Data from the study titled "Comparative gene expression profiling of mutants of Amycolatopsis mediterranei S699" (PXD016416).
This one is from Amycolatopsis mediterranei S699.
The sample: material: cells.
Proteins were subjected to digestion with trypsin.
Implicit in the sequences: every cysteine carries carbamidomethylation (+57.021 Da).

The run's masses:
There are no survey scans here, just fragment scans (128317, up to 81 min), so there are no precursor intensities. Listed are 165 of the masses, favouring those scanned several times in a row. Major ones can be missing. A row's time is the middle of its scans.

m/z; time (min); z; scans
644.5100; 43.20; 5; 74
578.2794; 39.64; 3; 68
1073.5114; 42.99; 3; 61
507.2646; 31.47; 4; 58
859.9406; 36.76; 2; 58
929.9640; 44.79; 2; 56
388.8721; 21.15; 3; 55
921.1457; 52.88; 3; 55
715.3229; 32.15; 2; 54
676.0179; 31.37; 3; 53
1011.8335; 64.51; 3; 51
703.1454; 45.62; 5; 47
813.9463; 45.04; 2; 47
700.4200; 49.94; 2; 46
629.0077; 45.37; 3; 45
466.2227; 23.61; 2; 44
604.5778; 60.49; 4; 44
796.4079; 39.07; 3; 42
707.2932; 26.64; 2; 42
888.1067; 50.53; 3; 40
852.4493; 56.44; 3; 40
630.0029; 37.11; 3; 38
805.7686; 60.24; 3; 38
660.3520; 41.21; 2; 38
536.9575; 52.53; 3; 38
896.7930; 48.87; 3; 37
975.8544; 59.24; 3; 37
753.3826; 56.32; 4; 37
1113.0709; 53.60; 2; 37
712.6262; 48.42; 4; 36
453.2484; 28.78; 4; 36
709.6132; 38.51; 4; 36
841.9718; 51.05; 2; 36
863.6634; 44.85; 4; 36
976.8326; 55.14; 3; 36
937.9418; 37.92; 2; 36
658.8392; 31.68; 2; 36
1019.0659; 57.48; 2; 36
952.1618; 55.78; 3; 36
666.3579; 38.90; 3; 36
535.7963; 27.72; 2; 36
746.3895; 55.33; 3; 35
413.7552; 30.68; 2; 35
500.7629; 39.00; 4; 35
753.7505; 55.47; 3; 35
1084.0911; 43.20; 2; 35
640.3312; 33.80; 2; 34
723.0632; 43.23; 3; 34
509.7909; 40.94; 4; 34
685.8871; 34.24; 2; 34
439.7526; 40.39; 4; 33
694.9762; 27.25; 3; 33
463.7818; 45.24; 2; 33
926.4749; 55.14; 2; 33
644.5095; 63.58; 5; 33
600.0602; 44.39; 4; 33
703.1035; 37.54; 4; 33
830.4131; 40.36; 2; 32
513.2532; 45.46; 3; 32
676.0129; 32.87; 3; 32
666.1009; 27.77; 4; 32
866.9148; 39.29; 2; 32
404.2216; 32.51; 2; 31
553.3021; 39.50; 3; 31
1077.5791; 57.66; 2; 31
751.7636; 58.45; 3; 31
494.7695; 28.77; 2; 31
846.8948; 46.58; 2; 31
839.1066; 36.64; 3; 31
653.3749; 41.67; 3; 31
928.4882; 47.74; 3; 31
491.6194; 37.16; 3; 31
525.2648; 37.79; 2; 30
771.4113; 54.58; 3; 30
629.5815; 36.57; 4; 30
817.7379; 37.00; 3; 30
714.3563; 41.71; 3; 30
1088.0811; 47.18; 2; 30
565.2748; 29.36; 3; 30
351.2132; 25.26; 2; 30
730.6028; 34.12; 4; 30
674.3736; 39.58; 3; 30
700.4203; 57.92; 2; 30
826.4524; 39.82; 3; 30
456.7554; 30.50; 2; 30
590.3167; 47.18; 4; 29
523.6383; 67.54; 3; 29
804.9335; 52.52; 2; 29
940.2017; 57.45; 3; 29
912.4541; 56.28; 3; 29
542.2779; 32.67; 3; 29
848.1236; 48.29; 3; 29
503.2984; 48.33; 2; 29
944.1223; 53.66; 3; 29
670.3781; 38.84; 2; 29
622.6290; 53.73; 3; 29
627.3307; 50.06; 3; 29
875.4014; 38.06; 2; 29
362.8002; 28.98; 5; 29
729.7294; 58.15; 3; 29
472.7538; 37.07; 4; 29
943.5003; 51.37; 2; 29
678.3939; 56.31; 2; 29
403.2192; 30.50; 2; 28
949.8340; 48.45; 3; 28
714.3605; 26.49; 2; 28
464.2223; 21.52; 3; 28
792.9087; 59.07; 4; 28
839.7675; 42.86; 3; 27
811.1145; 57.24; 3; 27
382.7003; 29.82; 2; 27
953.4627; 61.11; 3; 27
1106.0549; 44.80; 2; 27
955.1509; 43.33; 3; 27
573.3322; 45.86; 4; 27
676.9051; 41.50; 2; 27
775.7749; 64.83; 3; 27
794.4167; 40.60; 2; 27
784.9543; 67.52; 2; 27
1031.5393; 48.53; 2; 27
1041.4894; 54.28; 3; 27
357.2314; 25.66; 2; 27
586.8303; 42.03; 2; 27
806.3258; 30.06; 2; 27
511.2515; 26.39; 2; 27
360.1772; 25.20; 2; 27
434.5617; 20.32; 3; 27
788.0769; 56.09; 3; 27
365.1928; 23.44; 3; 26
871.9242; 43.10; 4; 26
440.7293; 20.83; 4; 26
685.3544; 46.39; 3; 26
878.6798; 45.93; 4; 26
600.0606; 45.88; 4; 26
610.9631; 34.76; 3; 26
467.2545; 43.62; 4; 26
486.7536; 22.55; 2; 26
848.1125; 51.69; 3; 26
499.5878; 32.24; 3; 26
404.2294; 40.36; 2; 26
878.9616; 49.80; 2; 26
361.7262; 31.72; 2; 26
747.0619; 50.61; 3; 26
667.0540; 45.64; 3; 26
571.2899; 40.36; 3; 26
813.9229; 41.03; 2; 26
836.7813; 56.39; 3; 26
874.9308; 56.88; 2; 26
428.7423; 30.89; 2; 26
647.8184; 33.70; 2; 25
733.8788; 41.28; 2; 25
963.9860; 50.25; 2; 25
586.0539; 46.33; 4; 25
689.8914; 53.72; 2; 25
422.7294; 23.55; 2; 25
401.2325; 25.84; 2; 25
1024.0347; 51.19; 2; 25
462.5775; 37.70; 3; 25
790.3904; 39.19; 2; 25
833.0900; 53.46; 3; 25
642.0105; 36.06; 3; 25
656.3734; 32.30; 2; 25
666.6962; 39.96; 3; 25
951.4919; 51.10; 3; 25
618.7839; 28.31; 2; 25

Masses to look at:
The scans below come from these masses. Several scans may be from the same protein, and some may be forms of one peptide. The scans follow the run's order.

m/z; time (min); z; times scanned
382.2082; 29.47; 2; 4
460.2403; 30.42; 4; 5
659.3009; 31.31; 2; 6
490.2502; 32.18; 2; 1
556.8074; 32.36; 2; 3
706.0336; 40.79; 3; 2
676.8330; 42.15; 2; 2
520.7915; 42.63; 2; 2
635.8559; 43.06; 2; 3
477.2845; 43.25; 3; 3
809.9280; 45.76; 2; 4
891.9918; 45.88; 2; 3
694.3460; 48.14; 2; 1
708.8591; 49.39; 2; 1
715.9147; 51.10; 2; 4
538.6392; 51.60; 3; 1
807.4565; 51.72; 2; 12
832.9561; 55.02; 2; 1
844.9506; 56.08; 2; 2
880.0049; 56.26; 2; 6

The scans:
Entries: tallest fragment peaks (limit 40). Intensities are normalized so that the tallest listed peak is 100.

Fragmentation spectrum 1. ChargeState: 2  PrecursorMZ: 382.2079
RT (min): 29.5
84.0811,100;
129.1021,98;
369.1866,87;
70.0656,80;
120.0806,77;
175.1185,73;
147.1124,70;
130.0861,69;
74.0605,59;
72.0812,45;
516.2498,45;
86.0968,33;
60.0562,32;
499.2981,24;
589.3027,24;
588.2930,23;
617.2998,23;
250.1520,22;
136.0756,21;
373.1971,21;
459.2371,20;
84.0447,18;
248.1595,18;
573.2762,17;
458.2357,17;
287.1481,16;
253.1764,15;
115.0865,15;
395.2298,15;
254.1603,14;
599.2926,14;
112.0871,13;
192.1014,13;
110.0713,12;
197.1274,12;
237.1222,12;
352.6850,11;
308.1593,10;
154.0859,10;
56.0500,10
Match: unknown

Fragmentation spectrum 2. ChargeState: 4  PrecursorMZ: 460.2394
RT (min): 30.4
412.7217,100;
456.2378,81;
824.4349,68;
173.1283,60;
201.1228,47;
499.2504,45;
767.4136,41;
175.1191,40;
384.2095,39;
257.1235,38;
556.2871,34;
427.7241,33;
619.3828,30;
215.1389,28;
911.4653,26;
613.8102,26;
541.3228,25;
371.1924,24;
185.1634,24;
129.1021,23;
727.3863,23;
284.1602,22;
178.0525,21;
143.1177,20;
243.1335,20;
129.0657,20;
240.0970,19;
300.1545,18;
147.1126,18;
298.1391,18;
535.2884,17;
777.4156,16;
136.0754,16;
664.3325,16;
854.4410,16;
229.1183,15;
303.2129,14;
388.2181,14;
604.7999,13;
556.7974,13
Match: no peptide assigned

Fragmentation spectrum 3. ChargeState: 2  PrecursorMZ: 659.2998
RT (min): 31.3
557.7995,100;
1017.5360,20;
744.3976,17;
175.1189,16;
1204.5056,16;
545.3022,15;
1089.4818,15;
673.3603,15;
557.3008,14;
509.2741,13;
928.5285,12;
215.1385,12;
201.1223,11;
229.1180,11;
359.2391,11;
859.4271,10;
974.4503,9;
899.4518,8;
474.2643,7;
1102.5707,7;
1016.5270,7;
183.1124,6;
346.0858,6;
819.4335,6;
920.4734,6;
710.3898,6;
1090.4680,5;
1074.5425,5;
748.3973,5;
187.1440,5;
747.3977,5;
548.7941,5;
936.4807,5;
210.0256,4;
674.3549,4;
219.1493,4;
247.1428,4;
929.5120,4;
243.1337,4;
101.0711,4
Match: LDDDDAQADALR
Match probability: 99%
Peak annotations:
ion	m/z
y1	175.12
y3	359.24
y4	474.26
y5	545.30
y6	673.36
y7	744.40
y8	859.43
y9	974.45
y10	1089.48
y11	1204.51
b2	229.12
a2	201.12
int. DDD	346.09
immonium Q	101.07

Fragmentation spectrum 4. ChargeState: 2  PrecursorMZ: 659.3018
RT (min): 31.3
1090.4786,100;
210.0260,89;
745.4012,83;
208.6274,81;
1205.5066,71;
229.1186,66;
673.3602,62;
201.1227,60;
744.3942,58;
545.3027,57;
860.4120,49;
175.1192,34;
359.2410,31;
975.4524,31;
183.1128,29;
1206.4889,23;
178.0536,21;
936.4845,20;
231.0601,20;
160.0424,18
Same precursor as scan 3 and at about the same time. The peaks in common include that scan's b2, y1, y3, y5, y6 and y7.
Match: LDDDDAQADALR
Match probability: 99%
Peak annotations:
ion	m/z
y1	175.12
y3	359.24
y5	545.30
y6	673.36
y7	744.39
b2	229.12
a2	201.12

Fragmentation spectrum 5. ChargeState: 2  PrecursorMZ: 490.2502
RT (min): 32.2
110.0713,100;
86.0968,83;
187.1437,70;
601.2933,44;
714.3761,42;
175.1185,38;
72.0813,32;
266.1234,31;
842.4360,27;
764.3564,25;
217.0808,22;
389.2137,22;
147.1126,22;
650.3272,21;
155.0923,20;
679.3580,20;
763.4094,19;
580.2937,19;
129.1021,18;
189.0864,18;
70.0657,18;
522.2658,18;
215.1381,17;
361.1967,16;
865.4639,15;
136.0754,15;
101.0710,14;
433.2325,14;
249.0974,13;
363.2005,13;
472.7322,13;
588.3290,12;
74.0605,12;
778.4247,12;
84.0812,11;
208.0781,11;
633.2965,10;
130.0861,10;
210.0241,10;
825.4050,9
Match: HQLPDVDR
Match probability: 99%
Peak annotations:
ion	m/z
y1	175.12
y3	389.21
y5	601.29
y6	714.38
y7	842.44
b2	266.12
y7-NH3	825.41
b2-NH3	249.10
b3-H2O	361.20
immonium P	70.07
immonium V	72.08
immonium L/I	86.10
immonium Q	101.07
immonium H	110.07

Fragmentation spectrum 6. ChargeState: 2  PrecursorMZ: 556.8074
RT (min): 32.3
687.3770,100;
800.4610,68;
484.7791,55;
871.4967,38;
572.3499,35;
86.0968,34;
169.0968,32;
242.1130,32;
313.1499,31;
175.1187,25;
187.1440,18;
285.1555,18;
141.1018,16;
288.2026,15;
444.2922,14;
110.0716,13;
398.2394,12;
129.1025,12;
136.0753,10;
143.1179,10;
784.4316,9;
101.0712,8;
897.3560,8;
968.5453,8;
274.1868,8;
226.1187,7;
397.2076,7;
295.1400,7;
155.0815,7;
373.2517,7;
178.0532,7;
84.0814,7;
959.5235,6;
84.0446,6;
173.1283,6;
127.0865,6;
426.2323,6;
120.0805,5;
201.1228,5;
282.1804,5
Match: SGPAIDQAVVR
Match probability: 99%
Peak annotations:
ion	m/z
y1	175.12
y2	274.19
y3	373.25
y4	444.29
y5	572.35
y6	687.38
y7	800.46
y8	871.50
y9	968.55
y9²⁺	484.78
b3	242.11
b4	313.15
b5	426.23
b4-H2O	295.14
a4	285.16
a5	398.24
int. GP-CO	127.09
int. PA-CO	141.10
int. GP	155.08
int. PA	169.10
int. GPA	226.12
int. PAI	282.18
int. PAID	397.21
immonium Q-NH3	84.04
immonium L/I	86.10
immonium Q	101.07

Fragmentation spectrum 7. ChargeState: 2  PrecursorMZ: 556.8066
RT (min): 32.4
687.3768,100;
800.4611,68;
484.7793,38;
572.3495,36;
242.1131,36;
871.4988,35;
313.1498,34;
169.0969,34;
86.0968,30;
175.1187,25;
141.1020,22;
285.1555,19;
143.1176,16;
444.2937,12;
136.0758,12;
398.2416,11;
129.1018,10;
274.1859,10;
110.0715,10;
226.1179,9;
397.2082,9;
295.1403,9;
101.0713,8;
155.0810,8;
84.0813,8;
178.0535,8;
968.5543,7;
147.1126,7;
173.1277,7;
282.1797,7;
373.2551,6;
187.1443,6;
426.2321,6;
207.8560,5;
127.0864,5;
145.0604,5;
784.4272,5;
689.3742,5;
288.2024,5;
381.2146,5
The same precursor as scan 6 and at about the same time. Shared peaks include scan 6's y3, y4, y5, y6, y7, y8, y9 and y9²⁺.
Match: SGPAIDQAVVR
Match probability: 99%
Peak annotations:
ion	m/z
y1	175.12
y2	274.19
y3	373.26
y4	444.29
y5	572.35
y6	687.38
y7	800.46
y8	871.50
y9	968.55
y9²⁺	484.78
b2	145.06
b3	242.11
b4	313.15
b5	426.23
b4-H2O	295.14
a4	285.16
a5	398.24
int. GP-CO	127.09
int. PA-CO	141.10
int. GP	155.08
int. PA	169.10
int. GPA	226.12
int. PAI	282.18
int. PAID	397.21
immonium L/I	86.10
immonium Q	101.07

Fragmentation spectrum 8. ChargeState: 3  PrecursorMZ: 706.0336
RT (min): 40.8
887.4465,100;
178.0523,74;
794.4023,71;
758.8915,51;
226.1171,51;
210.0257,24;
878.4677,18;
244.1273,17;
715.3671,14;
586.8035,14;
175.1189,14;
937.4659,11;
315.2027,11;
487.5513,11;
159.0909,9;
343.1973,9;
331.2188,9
Match: GSVVWASSAVPTATAEVGDRR
Match probability: 90%
Peak annotations:
ion	m/z
y1	175.12
y2	331.22
y11²⁺	586.80
y14²⁺	715.37
y15²⁺	758.89
y16²⁺	794.40
y17²⁺	887.45
b3	244.13
b4	343.20
b3-H2O	226.12
a4	315.20
immonium W	159.09

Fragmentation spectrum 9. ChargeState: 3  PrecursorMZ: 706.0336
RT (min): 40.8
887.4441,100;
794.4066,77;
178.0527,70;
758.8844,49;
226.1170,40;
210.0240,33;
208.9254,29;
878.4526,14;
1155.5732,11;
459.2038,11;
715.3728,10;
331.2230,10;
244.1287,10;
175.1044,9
The same precursor as scan 8 and at about the same time. The peaks in common include that scan's b3, y2, y14²⁺, y15²⁺, y16²⁺ and y17²⁺.
Match: GSVVWASSAVPTATAEVGDRR
Match probability: 90%
Peak annotations:
ion	m/z
y2	331.22
y14²⁺	715.37
y15²⁺	758.88
y16²⁺	794.41
y17²⁺	887.44
b3	244.13
y11-NH3	1155.57
b3-H2O	226.12

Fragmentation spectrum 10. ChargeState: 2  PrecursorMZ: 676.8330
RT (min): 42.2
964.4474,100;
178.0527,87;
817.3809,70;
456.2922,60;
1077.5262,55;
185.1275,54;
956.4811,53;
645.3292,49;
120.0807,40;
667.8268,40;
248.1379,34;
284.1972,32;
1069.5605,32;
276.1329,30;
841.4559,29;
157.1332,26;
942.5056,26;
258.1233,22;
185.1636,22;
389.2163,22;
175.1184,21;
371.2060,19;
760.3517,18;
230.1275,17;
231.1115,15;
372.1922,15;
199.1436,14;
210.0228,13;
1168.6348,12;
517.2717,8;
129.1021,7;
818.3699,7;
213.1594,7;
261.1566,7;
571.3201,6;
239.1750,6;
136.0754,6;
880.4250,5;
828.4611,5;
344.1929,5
Match: QFIFGDGAGGVER
Match probability: 99%
Peak annotations:
ion	m/z
y1	175.12
y5	517.27
y7	645.33
y8	760.35
y9	817.38
y10	964.45
y11	1077.53
b2	276.13
b3	389.22
b2-H2O	258.12
b3-H2O	371.21
b3-NH3	372.19
a2	248.14
prec-H2O²⁺	667.83
int. FI	261.16
immonium F	120.08
Probable co-eluting peptide: AIVIDGNVDPALR (2+, m/z 676.88): b2 185.13, b3 284.20, y4 456.29, y5 571.32, y9 956.48, y10 1069.56, y11 1168.63

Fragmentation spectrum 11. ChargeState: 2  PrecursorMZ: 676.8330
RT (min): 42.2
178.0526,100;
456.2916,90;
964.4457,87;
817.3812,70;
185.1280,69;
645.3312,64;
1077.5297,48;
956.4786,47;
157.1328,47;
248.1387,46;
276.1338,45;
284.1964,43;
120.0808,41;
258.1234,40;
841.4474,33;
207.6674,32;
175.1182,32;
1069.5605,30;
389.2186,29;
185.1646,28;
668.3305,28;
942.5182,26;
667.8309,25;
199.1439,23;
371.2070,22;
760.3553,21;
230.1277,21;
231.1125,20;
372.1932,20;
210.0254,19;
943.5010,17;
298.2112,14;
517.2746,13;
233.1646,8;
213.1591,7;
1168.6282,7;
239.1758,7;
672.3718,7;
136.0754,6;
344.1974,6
Same precursor as scan 10 and at about the same time. Recurring here: that scan's b3, y1, y5, y7, y8, y9, y10 and y11.
Match: QFIFGDGAGGVER
Match probability: 99%
Peak annotations:
ion	m/z
y1	175.12
y5	517.27
y7	645.33
y8	760.36
y9	817.38
y10	964.45
y11	1077.53
b2	276.13
b3	389.22
b2-H2O	258.12
b3-H2O	371.21
b3-NH3	372.19
a2	248.14
prec-H2O²⁺	667.83
immonium F	120.08
prec-H2O²⁺ isotope	668.33
Probable co-eluting peptide: AIVIDGNVDPALR (2+, m/z 676.88): b2 185.13, b3 284.20, y4 456.29, y8 841.45, y9 956.48, y10 1069.56, y11 1168.63

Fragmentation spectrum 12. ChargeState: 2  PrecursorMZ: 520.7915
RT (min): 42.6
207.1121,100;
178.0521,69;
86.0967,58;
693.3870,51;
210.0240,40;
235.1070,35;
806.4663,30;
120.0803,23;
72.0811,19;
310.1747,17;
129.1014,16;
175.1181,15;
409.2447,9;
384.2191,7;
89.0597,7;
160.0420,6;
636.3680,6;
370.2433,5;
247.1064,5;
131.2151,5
Match: SFLGGGIVYK
Match probability: 99%
Peak annotations:
ion	m/z
y2	310.17
y3	409.24
y6	636.37
y7	693.39
y8	806.47
b2	235.11
y1-H2O	129.10
a2	207.11
immonium V	72.08
immonium L/I	86.10
immonium F	120.08

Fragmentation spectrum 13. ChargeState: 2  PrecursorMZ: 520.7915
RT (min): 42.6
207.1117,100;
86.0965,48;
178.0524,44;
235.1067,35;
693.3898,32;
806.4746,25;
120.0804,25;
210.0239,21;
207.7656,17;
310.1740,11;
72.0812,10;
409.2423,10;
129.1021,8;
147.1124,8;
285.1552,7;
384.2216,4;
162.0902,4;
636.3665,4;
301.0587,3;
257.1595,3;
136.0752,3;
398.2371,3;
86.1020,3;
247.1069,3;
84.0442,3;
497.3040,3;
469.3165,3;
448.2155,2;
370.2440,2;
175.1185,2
Same precursor as scan 12 and at about the same time. Shared peaks include that scan's b2, y2, y3, y6, y7 and y8.
Match: SFLGGGIVYK
Match probability: 99%
Peak annotations:
ion	m/z
y1	147.11
y2	310.17
y3	409.24
y6	636.37
y7	693.39
y8	806.47
b2	235.11
y1-H2O	129.10
a2	207.11
int. LGGG	285.16
immonium V	72.08
immonium L/I	86.10
immonium F	120.08
immonium Y	136.08

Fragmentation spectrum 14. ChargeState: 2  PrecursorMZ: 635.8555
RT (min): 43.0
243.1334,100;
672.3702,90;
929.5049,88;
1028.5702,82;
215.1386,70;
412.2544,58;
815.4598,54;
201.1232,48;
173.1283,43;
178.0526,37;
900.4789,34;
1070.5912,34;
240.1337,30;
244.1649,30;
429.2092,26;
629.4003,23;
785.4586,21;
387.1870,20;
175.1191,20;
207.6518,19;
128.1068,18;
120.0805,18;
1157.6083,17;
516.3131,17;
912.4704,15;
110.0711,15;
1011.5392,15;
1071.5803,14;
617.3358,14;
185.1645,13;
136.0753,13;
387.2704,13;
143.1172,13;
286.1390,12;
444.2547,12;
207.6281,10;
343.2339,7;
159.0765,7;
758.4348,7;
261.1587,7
Match: VTGLDIPYPAPK
Match probability: 98%
Peak annotations:
ion	m/z
y2	244.16
y4	412.25
y6	672.37
y7	785.46
y8	900.48
y10	1070.59
b2	201.12
b3-H2O	240.13
a2	173.13
int. GLD	286.14
int. TGLD	387.19
int. PYPA	429.21
immonium Y	136.08
Probable co-eluting peptide: IEVNGELEVLR (2+, m/z 635.86): y1 175.12, b2 243.13, y3 387.27, y4 516.31, y5 629.40, y6 758.43, y7 815.46, y8 929.50, y9 1028.57, y10 1157.61

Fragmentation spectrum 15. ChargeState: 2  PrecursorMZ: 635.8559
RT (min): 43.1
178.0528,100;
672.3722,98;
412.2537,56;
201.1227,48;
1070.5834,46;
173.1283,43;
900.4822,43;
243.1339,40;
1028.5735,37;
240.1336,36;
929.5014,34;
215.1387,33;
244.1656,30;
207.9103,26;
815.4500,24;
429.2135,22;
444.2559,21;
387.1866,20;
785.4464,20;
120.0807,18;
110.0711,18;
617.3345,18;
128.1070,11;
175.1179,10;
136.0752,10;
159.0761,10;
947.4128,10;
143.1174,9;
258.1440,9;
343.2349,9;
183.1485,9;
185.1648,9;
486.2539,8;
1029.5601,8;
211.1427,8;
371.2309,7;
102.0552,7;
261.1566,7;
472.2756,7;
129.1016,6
The same precursor as scan 14 and at about the same time. Recurring here: scan 14's b2, y2, y4, y6, y7, y8 and y10.
Match: VTGLDIPYPAPK
Match probability: 99%
Peak annotations:
ion	m/z
y2	244.17
y4	412.25
y6	672.37
y7	785.45
y8	900.48
y10	1070.58
b2	201.12
b3	258.14
b4	371.23
b5	486.25
y1-H2O	129.10
b3-H2O	240.13
a2	173.13
a4	343.23
int. TG	159.08
int. IP-CO	183.15
int. IP	211.14
int. TGLD	387.19
int. PYPA	429.21
immonium Y	136.08

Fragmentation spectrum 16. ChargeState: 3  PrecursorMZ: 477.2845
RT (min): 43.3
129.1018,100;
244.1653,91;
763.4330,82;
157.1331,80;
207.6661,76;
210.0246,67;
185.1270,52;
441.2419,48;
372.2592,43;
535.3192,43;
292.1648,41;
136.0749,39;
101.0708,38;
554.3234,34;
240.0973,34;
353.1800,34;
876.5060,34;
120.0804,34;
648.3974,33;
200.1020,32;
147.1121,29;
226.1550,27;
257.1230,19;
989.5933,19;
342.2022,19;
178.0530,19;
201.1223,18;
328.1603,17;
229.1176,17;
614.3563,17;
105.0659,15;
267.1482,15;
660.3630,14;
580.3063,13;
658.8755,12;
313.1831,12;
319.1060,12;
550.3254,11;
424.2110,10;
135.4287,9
Match: LAQQLLDLYKPK
Match probability: 99%
Peak annotations:
ion	m/z
y1	147.11
y2	244.17
y3	372.26
y4	535.32
y5	648.40
y6	763.43
y7	876.51
y8	989.59
y11²⁺	658.88
b2	185.13
b3	313.18
b4	441.24
b5	554.32
y1-H2O	129.10
y2-H2O	226.16
y9-H2O²⁺	550.33
y10-H2O²⁺	614.36
b4-NH3	424.21
a2	157.13
int. AQ	200.10
int. LD-CO	201.12
int. LD	229.12
int. QQ	257.12
int. YK	292.16
int. AQQ	328.16
int. LLD	342.20
immonium Q	101.07
immonium Y	136.07

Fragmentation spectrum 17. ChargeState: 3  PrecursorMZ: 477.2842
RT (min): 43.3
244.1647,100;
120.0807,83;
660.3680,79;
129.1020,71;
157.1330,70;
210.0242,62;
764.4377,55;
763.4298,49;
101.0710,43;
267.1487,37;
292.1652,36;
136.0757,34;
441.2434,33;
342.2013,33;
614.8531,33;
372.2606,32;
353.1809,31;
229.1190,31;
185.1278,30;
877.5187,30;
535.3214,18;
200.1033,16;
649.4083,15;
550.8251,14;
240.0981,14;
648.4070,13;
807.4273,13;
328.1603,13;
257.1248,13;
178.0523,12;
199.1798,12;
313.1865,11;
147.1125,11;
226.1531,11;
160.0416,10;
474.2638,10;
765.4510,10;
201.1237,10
Same precursor as scan 16 and at about the same time. The peaks in common include scan 16's b3, b4, y1, y2, y3, y4, y5 and y6.
Match: LAQQLLDLYKPK
Match probability: 99%
Peak annotations:
ion	m/z
y1	147.11
y2	244.16
y3	372.26
y4	535.32
y5	648.41
y6	763.43
b2	185.13
b3	313.19
b4	441.24
y1-H2O	129.10
y2-H2O	226.15
y9-NH3²⁺	550.83
y10-NH3²⁺	614.85
b6-H2O	649.41
b8-H2O	877.52
a2	157.13
int. AQ	200.10
int. LD-CO	201.12
int. LD	229.12
int. QQ	257.12
int. YK	292.17
int. AQQ	328.16
int. LLD	342.20
immonium Q	101.07
immonium Y	136.08

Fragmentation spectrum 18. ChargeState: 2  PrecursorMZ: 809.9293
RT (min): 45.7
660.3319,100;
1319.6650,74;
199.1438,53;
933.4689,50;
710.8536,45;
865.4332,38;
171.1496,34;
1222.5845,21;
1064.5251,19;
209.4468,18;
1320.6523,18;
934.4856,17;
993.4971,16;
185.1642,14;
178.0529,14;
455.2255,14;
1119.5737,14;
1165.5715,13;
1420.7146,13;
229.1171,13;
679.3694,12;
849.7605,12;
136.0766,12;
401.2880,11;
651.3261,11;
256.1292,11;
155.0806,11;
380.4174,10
Match: VVTPGTAQDAYDLLR
Match probability: 99%
Peak annotations:
ion	m/z
y3	401.29
y5	679.37
y7	865.43
y8	993.50
y9	1064.53
y10	1165.57
y11	1222.58
y12	1319.67
y12²⁺	660.33
y13	1420.71
y13²⁺	710.85
b2	199.14
y12-H2O²⁺	651.33
a2	171.15
int. PG	155.08
int. DL	229.12
int. TPG	256.13
int. PGTAQ	455.23
immonium Y	136.08

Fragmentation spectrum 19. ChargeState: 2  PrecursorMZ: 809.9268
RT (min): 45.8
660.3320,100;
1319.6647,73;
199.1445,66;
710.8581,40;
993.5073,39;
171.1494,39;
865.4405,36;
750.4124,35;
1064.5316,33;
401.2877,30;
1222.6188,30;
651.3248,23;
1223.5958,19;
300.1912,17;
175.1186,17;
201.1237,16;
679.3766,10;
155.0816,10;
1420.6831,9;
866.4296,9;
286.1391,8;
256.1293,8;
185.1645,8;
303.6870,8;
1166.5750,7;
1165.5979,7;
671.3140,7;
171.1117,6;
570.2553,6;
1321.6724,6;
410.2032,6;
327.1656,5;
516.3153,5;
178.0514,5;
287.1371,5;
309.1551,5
Same precursor as scan 18 and at about the same time. Shared peaks include scan 18's y3, y5, y7, y8, y9, y12, y12²⁺ and y13²⁺.
Match: VVTPGTAQDAYDLLR
Match probability: 99%
Peak annotations:
ion	m/z
y1	175.12
y3	401.29
y4	516.32
y5	679.38
y6	750.41
y7	865.44
y8	993.51
y9	1064.53
y10	1165.60
y11	1222.62
y12	1319.66
y12²⁺	660.33
y13²⁺	710.86
b2	199.14
b3	300.19
y12-H2O²⁺	651.32
a2	171.15
int. PG	155.08
int. VT	201.12
int. TPG	256.13
int. PGTA	327.17
int. PGTAQD	570.26

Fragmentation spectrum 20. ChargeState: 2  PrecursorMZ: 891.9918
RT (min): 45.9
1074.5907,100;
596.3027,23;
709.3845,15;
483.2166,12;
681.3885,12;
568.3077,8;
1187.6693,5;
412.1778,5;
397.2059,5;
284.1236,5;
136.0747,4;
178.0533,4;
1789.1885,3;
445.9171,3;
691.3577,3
Match: LPGEQAIPAYTPSIAVR
Match probability: 60%
Peak annotations:
ion	m/z
y10	1074.59
y11	1187.67
b4	397.21
b6	596.30
b7	709.38
a6	568.31
a7	681.39
int. PGE	284.12
int. PGEQ	412.18
int. PGEQA	483.22
immonium Y	136.07

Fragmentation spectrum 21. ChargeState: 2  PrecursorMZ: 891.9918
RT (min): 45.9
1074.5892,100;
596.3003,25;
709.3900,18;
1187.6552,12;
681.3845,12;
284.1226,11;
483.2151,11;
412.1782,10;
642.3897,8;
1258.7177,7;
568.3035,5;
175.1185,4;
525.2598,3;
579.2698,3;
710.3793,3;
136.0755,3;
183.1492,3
Match: LPGEQAIPAYTPSIAVR
Match probability: 90%
Peak annotations:
ion	m/z
y1	175.12
y6	642.39
y10	1074.59
y11	1187.66
y12	1258.72
b5	525.26
b6	596.30
b7	709.39
b6-NH3	579.27
a2	183.15
a6	568.30
a7	681.38
int. PGE	284.12
int. PGEQ	412.18
int. PGEQA	483.22
immonium Y	136.08

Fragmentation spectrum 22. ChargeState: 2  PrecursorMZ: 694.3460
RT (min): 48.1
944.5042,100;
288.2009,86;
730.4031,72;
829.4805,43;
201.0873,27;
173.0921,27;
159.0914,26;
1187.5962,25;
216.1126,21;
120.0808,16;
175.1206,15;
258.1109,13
Match: AEGWDVEVVDLR
Match probability: 99%
Peak annotations:
ion	m/z
y1	175.12
y2	288.20
y6	730.40
y7	829.48
y8	944.50
y10	1187.60
b2	201.09
b3	258.11
a2	173.09
immonium W	159.09

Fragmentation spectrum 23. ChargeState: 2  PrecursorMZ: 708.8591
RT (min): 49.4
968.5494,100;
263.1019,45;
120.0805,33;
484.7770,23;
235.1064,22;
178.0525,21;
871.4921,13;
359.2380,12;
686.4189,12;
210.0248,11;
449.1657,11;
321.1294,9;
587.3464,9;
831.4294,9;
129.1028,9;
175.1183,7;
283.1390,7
Match: FDADPGQVIDALR
Match probability: 99%
Peak annotations:
ion	m/z
y1	175.12
y3	359.24
y5	587.35
y6	686.42
y8	871.49
y9	968.55
y9²⁺	484.78
b2	263.10
b4	449.17
a2	235.11
int. PGQ	283.14
immonium F	120.08

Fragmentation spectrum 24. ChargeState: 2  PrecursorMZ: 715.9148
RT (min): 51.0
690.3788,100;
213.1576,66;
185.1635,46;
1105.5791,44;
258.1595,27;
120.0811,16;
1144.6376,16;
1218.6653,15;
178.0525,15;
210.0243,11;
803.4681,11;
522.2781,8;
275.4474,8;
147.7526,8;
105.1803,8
Match: VLLSSQIPADFLK
Match probability: 90%
Peak annotations:
ion	m/z
y6	690.38
y7	803.47
y10	1105.58
y11	1218.67
b2	213.16
a2	185.16
immonium F	120.08

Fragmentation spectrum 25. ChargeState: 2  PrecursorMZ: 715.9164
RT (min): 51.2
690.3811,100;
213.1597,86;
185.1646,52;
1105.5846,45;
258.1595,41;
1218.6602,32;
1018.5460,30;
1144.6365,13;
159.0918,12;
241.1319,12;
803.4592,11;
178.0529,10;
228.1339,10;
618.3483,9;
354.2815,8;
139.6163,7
Same precursor as scan 24 and at about the same time. Recurring here: scan 24's b2, y6, y7, y10 and y11.
Match: VLLSSQIPADFLK
Match probability: 90%
Peak annotations:
ion	m/z
y6	690.38
y7	803.46
y9	1018.55
y10	1105.58
y11	1218.66
b2	213.16
a2	185.16

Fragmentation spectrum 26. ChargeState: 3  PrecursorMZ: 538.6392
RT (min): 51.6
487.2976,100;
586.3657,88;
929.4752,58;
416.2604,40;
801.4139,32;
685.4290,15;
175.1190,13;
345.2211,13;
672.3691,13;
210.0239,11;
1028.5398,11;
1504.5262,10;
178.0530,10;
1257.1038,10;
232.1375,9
Match: VPVGVGYEQVVAALGR
Match probability: 99%
Peak annotations:
ion	m/z
y1	175.12
y2	232.14
y3	345.22
y4	416.26
y5	487.30
y6	586.37
y7	685.43
b7	672.37
b8	801.41
b9	929.48
b10	1028.54

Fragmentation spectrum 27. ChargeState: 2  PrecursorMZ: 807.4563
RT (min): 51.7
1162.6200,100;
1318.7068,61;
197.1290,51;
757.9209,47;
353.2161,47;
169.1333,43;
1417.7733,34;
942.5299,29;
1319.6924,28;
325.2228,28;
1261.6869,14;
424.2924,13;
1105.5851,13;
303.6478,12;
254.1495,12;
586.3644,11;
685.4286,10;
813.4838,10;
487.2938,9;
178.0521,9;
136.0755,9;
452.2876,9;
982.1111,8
The same neutral mass as scan 26, in a different charge state and at about the same time. Recurring here: that scan's y5, y6 and y7.
Match: VPVGVGYEQVVAALGR
Match probability: 99%
Peak annotations:
ion	m/z
y5	487.29
y6	586.36
y7	685.43
y8	813.48
y9	942.53
y10	1105.59
y11	1162.62
y12	1261.69
y13	1318.71
y14	1417.77
y15²⁺	757.92
b2	197.13
b4	353.22
b5	452.29
a2	169.13
a4	325.22
a5	424.29
int. PVG	254.15
immonium Y	136.08

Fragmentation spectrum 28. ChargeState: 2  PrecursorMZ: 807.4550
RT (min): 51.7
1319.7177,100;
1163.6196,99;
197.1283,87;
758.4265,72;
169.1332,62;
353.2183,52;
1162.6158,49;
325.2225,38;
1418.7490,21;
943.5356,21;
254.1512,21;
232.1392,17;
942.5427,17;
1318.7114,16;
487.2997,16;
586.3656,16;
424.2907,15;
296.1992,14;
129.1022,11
Same neutral mass as scan 26, in a different charge state and at about the same time. Shared peaks include scan 26's y2, y5 and y6.
Match: VPVGVGYEQVVAALGR
Match probability: 99%
Peak annotations:
ion	m/z
y2	232.14
y5	487.30
y6	586.37
y9	942.54
y11	1162.62
y13	1318.71
b2	197.13
b3	296.20
b4	353.22
a2	169.13
a4	325.22
int. PVG	254.15

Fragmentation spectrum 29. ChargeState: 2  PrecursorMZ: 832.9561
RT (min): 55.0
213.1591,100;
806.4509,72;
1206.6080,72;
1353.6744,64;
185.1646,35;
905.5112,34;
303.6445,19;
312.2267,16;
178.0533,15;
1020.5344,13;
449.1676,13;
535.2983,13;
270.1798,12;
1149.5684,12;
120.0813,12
Match: VLVFGEDVGTLGGVFR
Match probability: 99%
Peak annotations:
ion	m/z
y5	535.30
y8	806.45
y9	905.51
y10	1020.53
y11	1149.57
y12	1206.61
y13	1353.67
b2	213.16
b3	312.23
a2	185.16
int. FGED	449.17
immonium F	120.08

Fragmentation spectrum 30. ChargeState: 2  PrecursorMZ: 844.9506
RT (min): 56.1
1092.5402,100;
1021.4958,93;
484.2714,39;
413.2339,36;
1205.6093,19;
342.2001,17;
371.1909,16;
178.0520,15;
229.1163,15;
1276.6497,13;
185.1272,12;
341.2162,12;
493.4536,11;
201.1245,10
Match: DLIAAIAGQYAELQGR
Match probability: 90%
Peak annotations:
ion	m/z
y9	1021.50
y10	1092.54
y11	1205.61
y12	1276.65
b2	229.12
b3	342.20
b4	413.23
b5	484.27
a2	201.12
int. IA	185.13
int. ELQ	371.19

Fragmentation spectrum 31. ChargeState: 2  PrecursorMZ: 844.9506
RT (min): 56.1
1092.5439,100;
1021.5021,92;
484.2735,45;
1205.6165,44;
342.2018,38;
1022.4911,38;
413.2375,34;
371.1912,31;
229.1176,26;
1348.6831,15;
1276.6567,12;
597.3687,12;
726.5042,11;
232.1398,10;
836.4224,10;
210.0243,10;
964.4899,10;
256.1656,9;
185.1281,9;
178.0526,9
The same precursor as scan 30 and at about the same time. Shared peaks include that scan's b2, b3, b4, b5, y9, y10, y11 and y12.
Match: DLIAAIAGQYAELQGR
Match probability: 99%
Peak annotations:
ion	m/z
y2	232.14
y7	836.42
y8	964.49
y9	1021.50
y10	1092.54
y11	1205.62
y12	1276.66
b2	229.12
b3	342.20
b4	413.24
b5	484.27
int. IA	185.13
int. IAA	256.17
int. ELQ	371.19

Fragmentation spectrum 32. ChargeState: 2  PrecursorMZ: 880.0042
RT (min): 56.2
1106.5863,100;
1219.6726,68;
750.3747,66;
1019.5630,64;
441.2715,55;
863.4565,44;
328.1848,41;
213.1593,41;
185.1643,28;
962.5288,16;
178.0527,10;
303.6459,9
Match: LVLDVLSGVLPYEVSR
Match probability: 99%
Peak annotations:
ion	m/z
y6	750.37
y7	863.46
y8	962.53
y9	1019.56
y10	1106.59
y11	1219.67
b2	213.16
b4	441.27
a2	185.16
int. VLD	328.18

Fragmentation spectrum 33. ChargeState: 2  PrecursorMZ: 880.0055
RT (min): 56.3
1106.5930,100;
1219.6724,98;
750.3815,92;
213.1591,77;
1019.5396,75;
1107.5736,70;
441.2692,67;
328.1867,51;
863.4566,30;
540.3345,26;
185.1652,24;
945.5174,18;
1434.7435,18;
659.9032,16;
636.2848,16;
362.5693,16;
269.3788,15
The same precursor as scan 32 and at about the same time. Shared peaks include that scan's b2, b4, y6, y7, y10 and y11.
Match: LVLDVLSGVLPYEVSR
Match probability: 90%
Peak annotations:
ion	m/z
y6	750.38
y7	863.46
y9	1019.54
y10	1106.59
y11	1219.67
b2	213.16
b4	441.27
b5	540.33
y8-NH3	945.52
a2	185.17
int. VLD	328.19

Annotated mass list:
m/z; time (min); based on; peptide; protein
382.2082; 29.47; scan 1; unknown; -
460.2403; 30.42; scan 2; unknown; -
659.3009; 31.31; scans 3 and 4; LDDDDAQADALR; ATPase (A0A9R0NS93)
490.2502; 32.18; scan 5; HQLPDVDR; Pyruvate dehydrogenase E1 component subunit beta (A0A9R0P4M4)
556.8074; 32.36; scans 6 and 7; SGPAIDQAVVR; Pyruvate dehydrogenase E1 component subunit beta (A0A9R0P4M4)
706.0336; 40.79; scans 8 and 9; GSVVWASSAVPTATAEVGDRR; ATPase (A0A9R0NS93)
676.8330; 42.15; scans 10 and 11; QFIFGDGAGGVER; ATPase (A0A9R0NS93)
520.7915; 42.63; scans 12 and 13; SFLGGGIVYK; ATPase (A0A9R0NS93)
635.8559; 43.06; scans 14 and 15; VTGLDIPYPAPK; Pyruvate dehydrogenase E1 component subunit beta (A0A9R0P4M4)
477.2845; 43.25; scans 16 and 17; LAQQLLDLYKPK; ATPase (A0A9R0NS93)
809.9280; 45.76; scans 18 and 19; VVTPGTAQDAYDLLR; Pyruvate dehydrogenase E1 component subunit beta (A0A9R0P4M4)
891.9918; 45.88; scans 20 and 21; LPGEQAIPAYTPSIAVR; ATPase (A0A9R0NS93)
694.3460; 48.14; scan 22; AEGWDVEVVDLR; Pyruvate dehydrogenase E1 component subunit beta (A0A9R0P4M4)
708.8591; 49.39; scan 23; FDADPGQVIDALR; ATPase (A0A9R0NS93)
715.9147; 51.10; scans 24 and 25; VLLSSQIPADFLK; ATPase (A0A9R0NS93)
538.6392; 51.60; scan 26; VPVGVGYEQVVAALGR; ATPase (A0A9R0NS93)
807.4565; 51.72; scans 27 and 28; VPVGVGYEQVVAALGR; ATPase (A0A9R0NS93)
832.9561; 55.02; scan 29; VLVFGEDVGTLGGVFR; Pyruvate dehydrogenase E1 component subunit beta (A0A9R0P4M4)
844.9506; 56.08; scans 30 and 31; DLIAAIAGQYAELQGR; ATPase (A0A9R0NS93)
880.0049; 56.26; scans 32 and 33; LVLDVLSGVLPYEVSR; ATPase (A0A9R0NS93)

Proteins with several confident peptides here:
- Scans 3, 4, 8, 9, 10, 11, 12, 13, 16, 17, 21, 23, 24, 25, 26, 27, 28, 30, 31, 32 and 33: 11 peptides of ATPase (RAM_06020, A0A9R0NS93). These scans cover residues 39-55, 89-104, 410-421, 452-472, 515-524, 605-620, 639-651, 780-792, 808-819, 823-838 and 855-867 of its 984 residues. Scan 20 may belong here too.
- Scans 5, 6, 7, 14, 15, 18, 19, 22 and 29: 6 peptides of Pyruvate dehydrogenase E1 component subunit beta (RAM_38895, A0A9R0P4M4). These scans cover residues 23-38, 144-158, 187-197, 224-235, 290-301 and 305-312 of its 331 residues.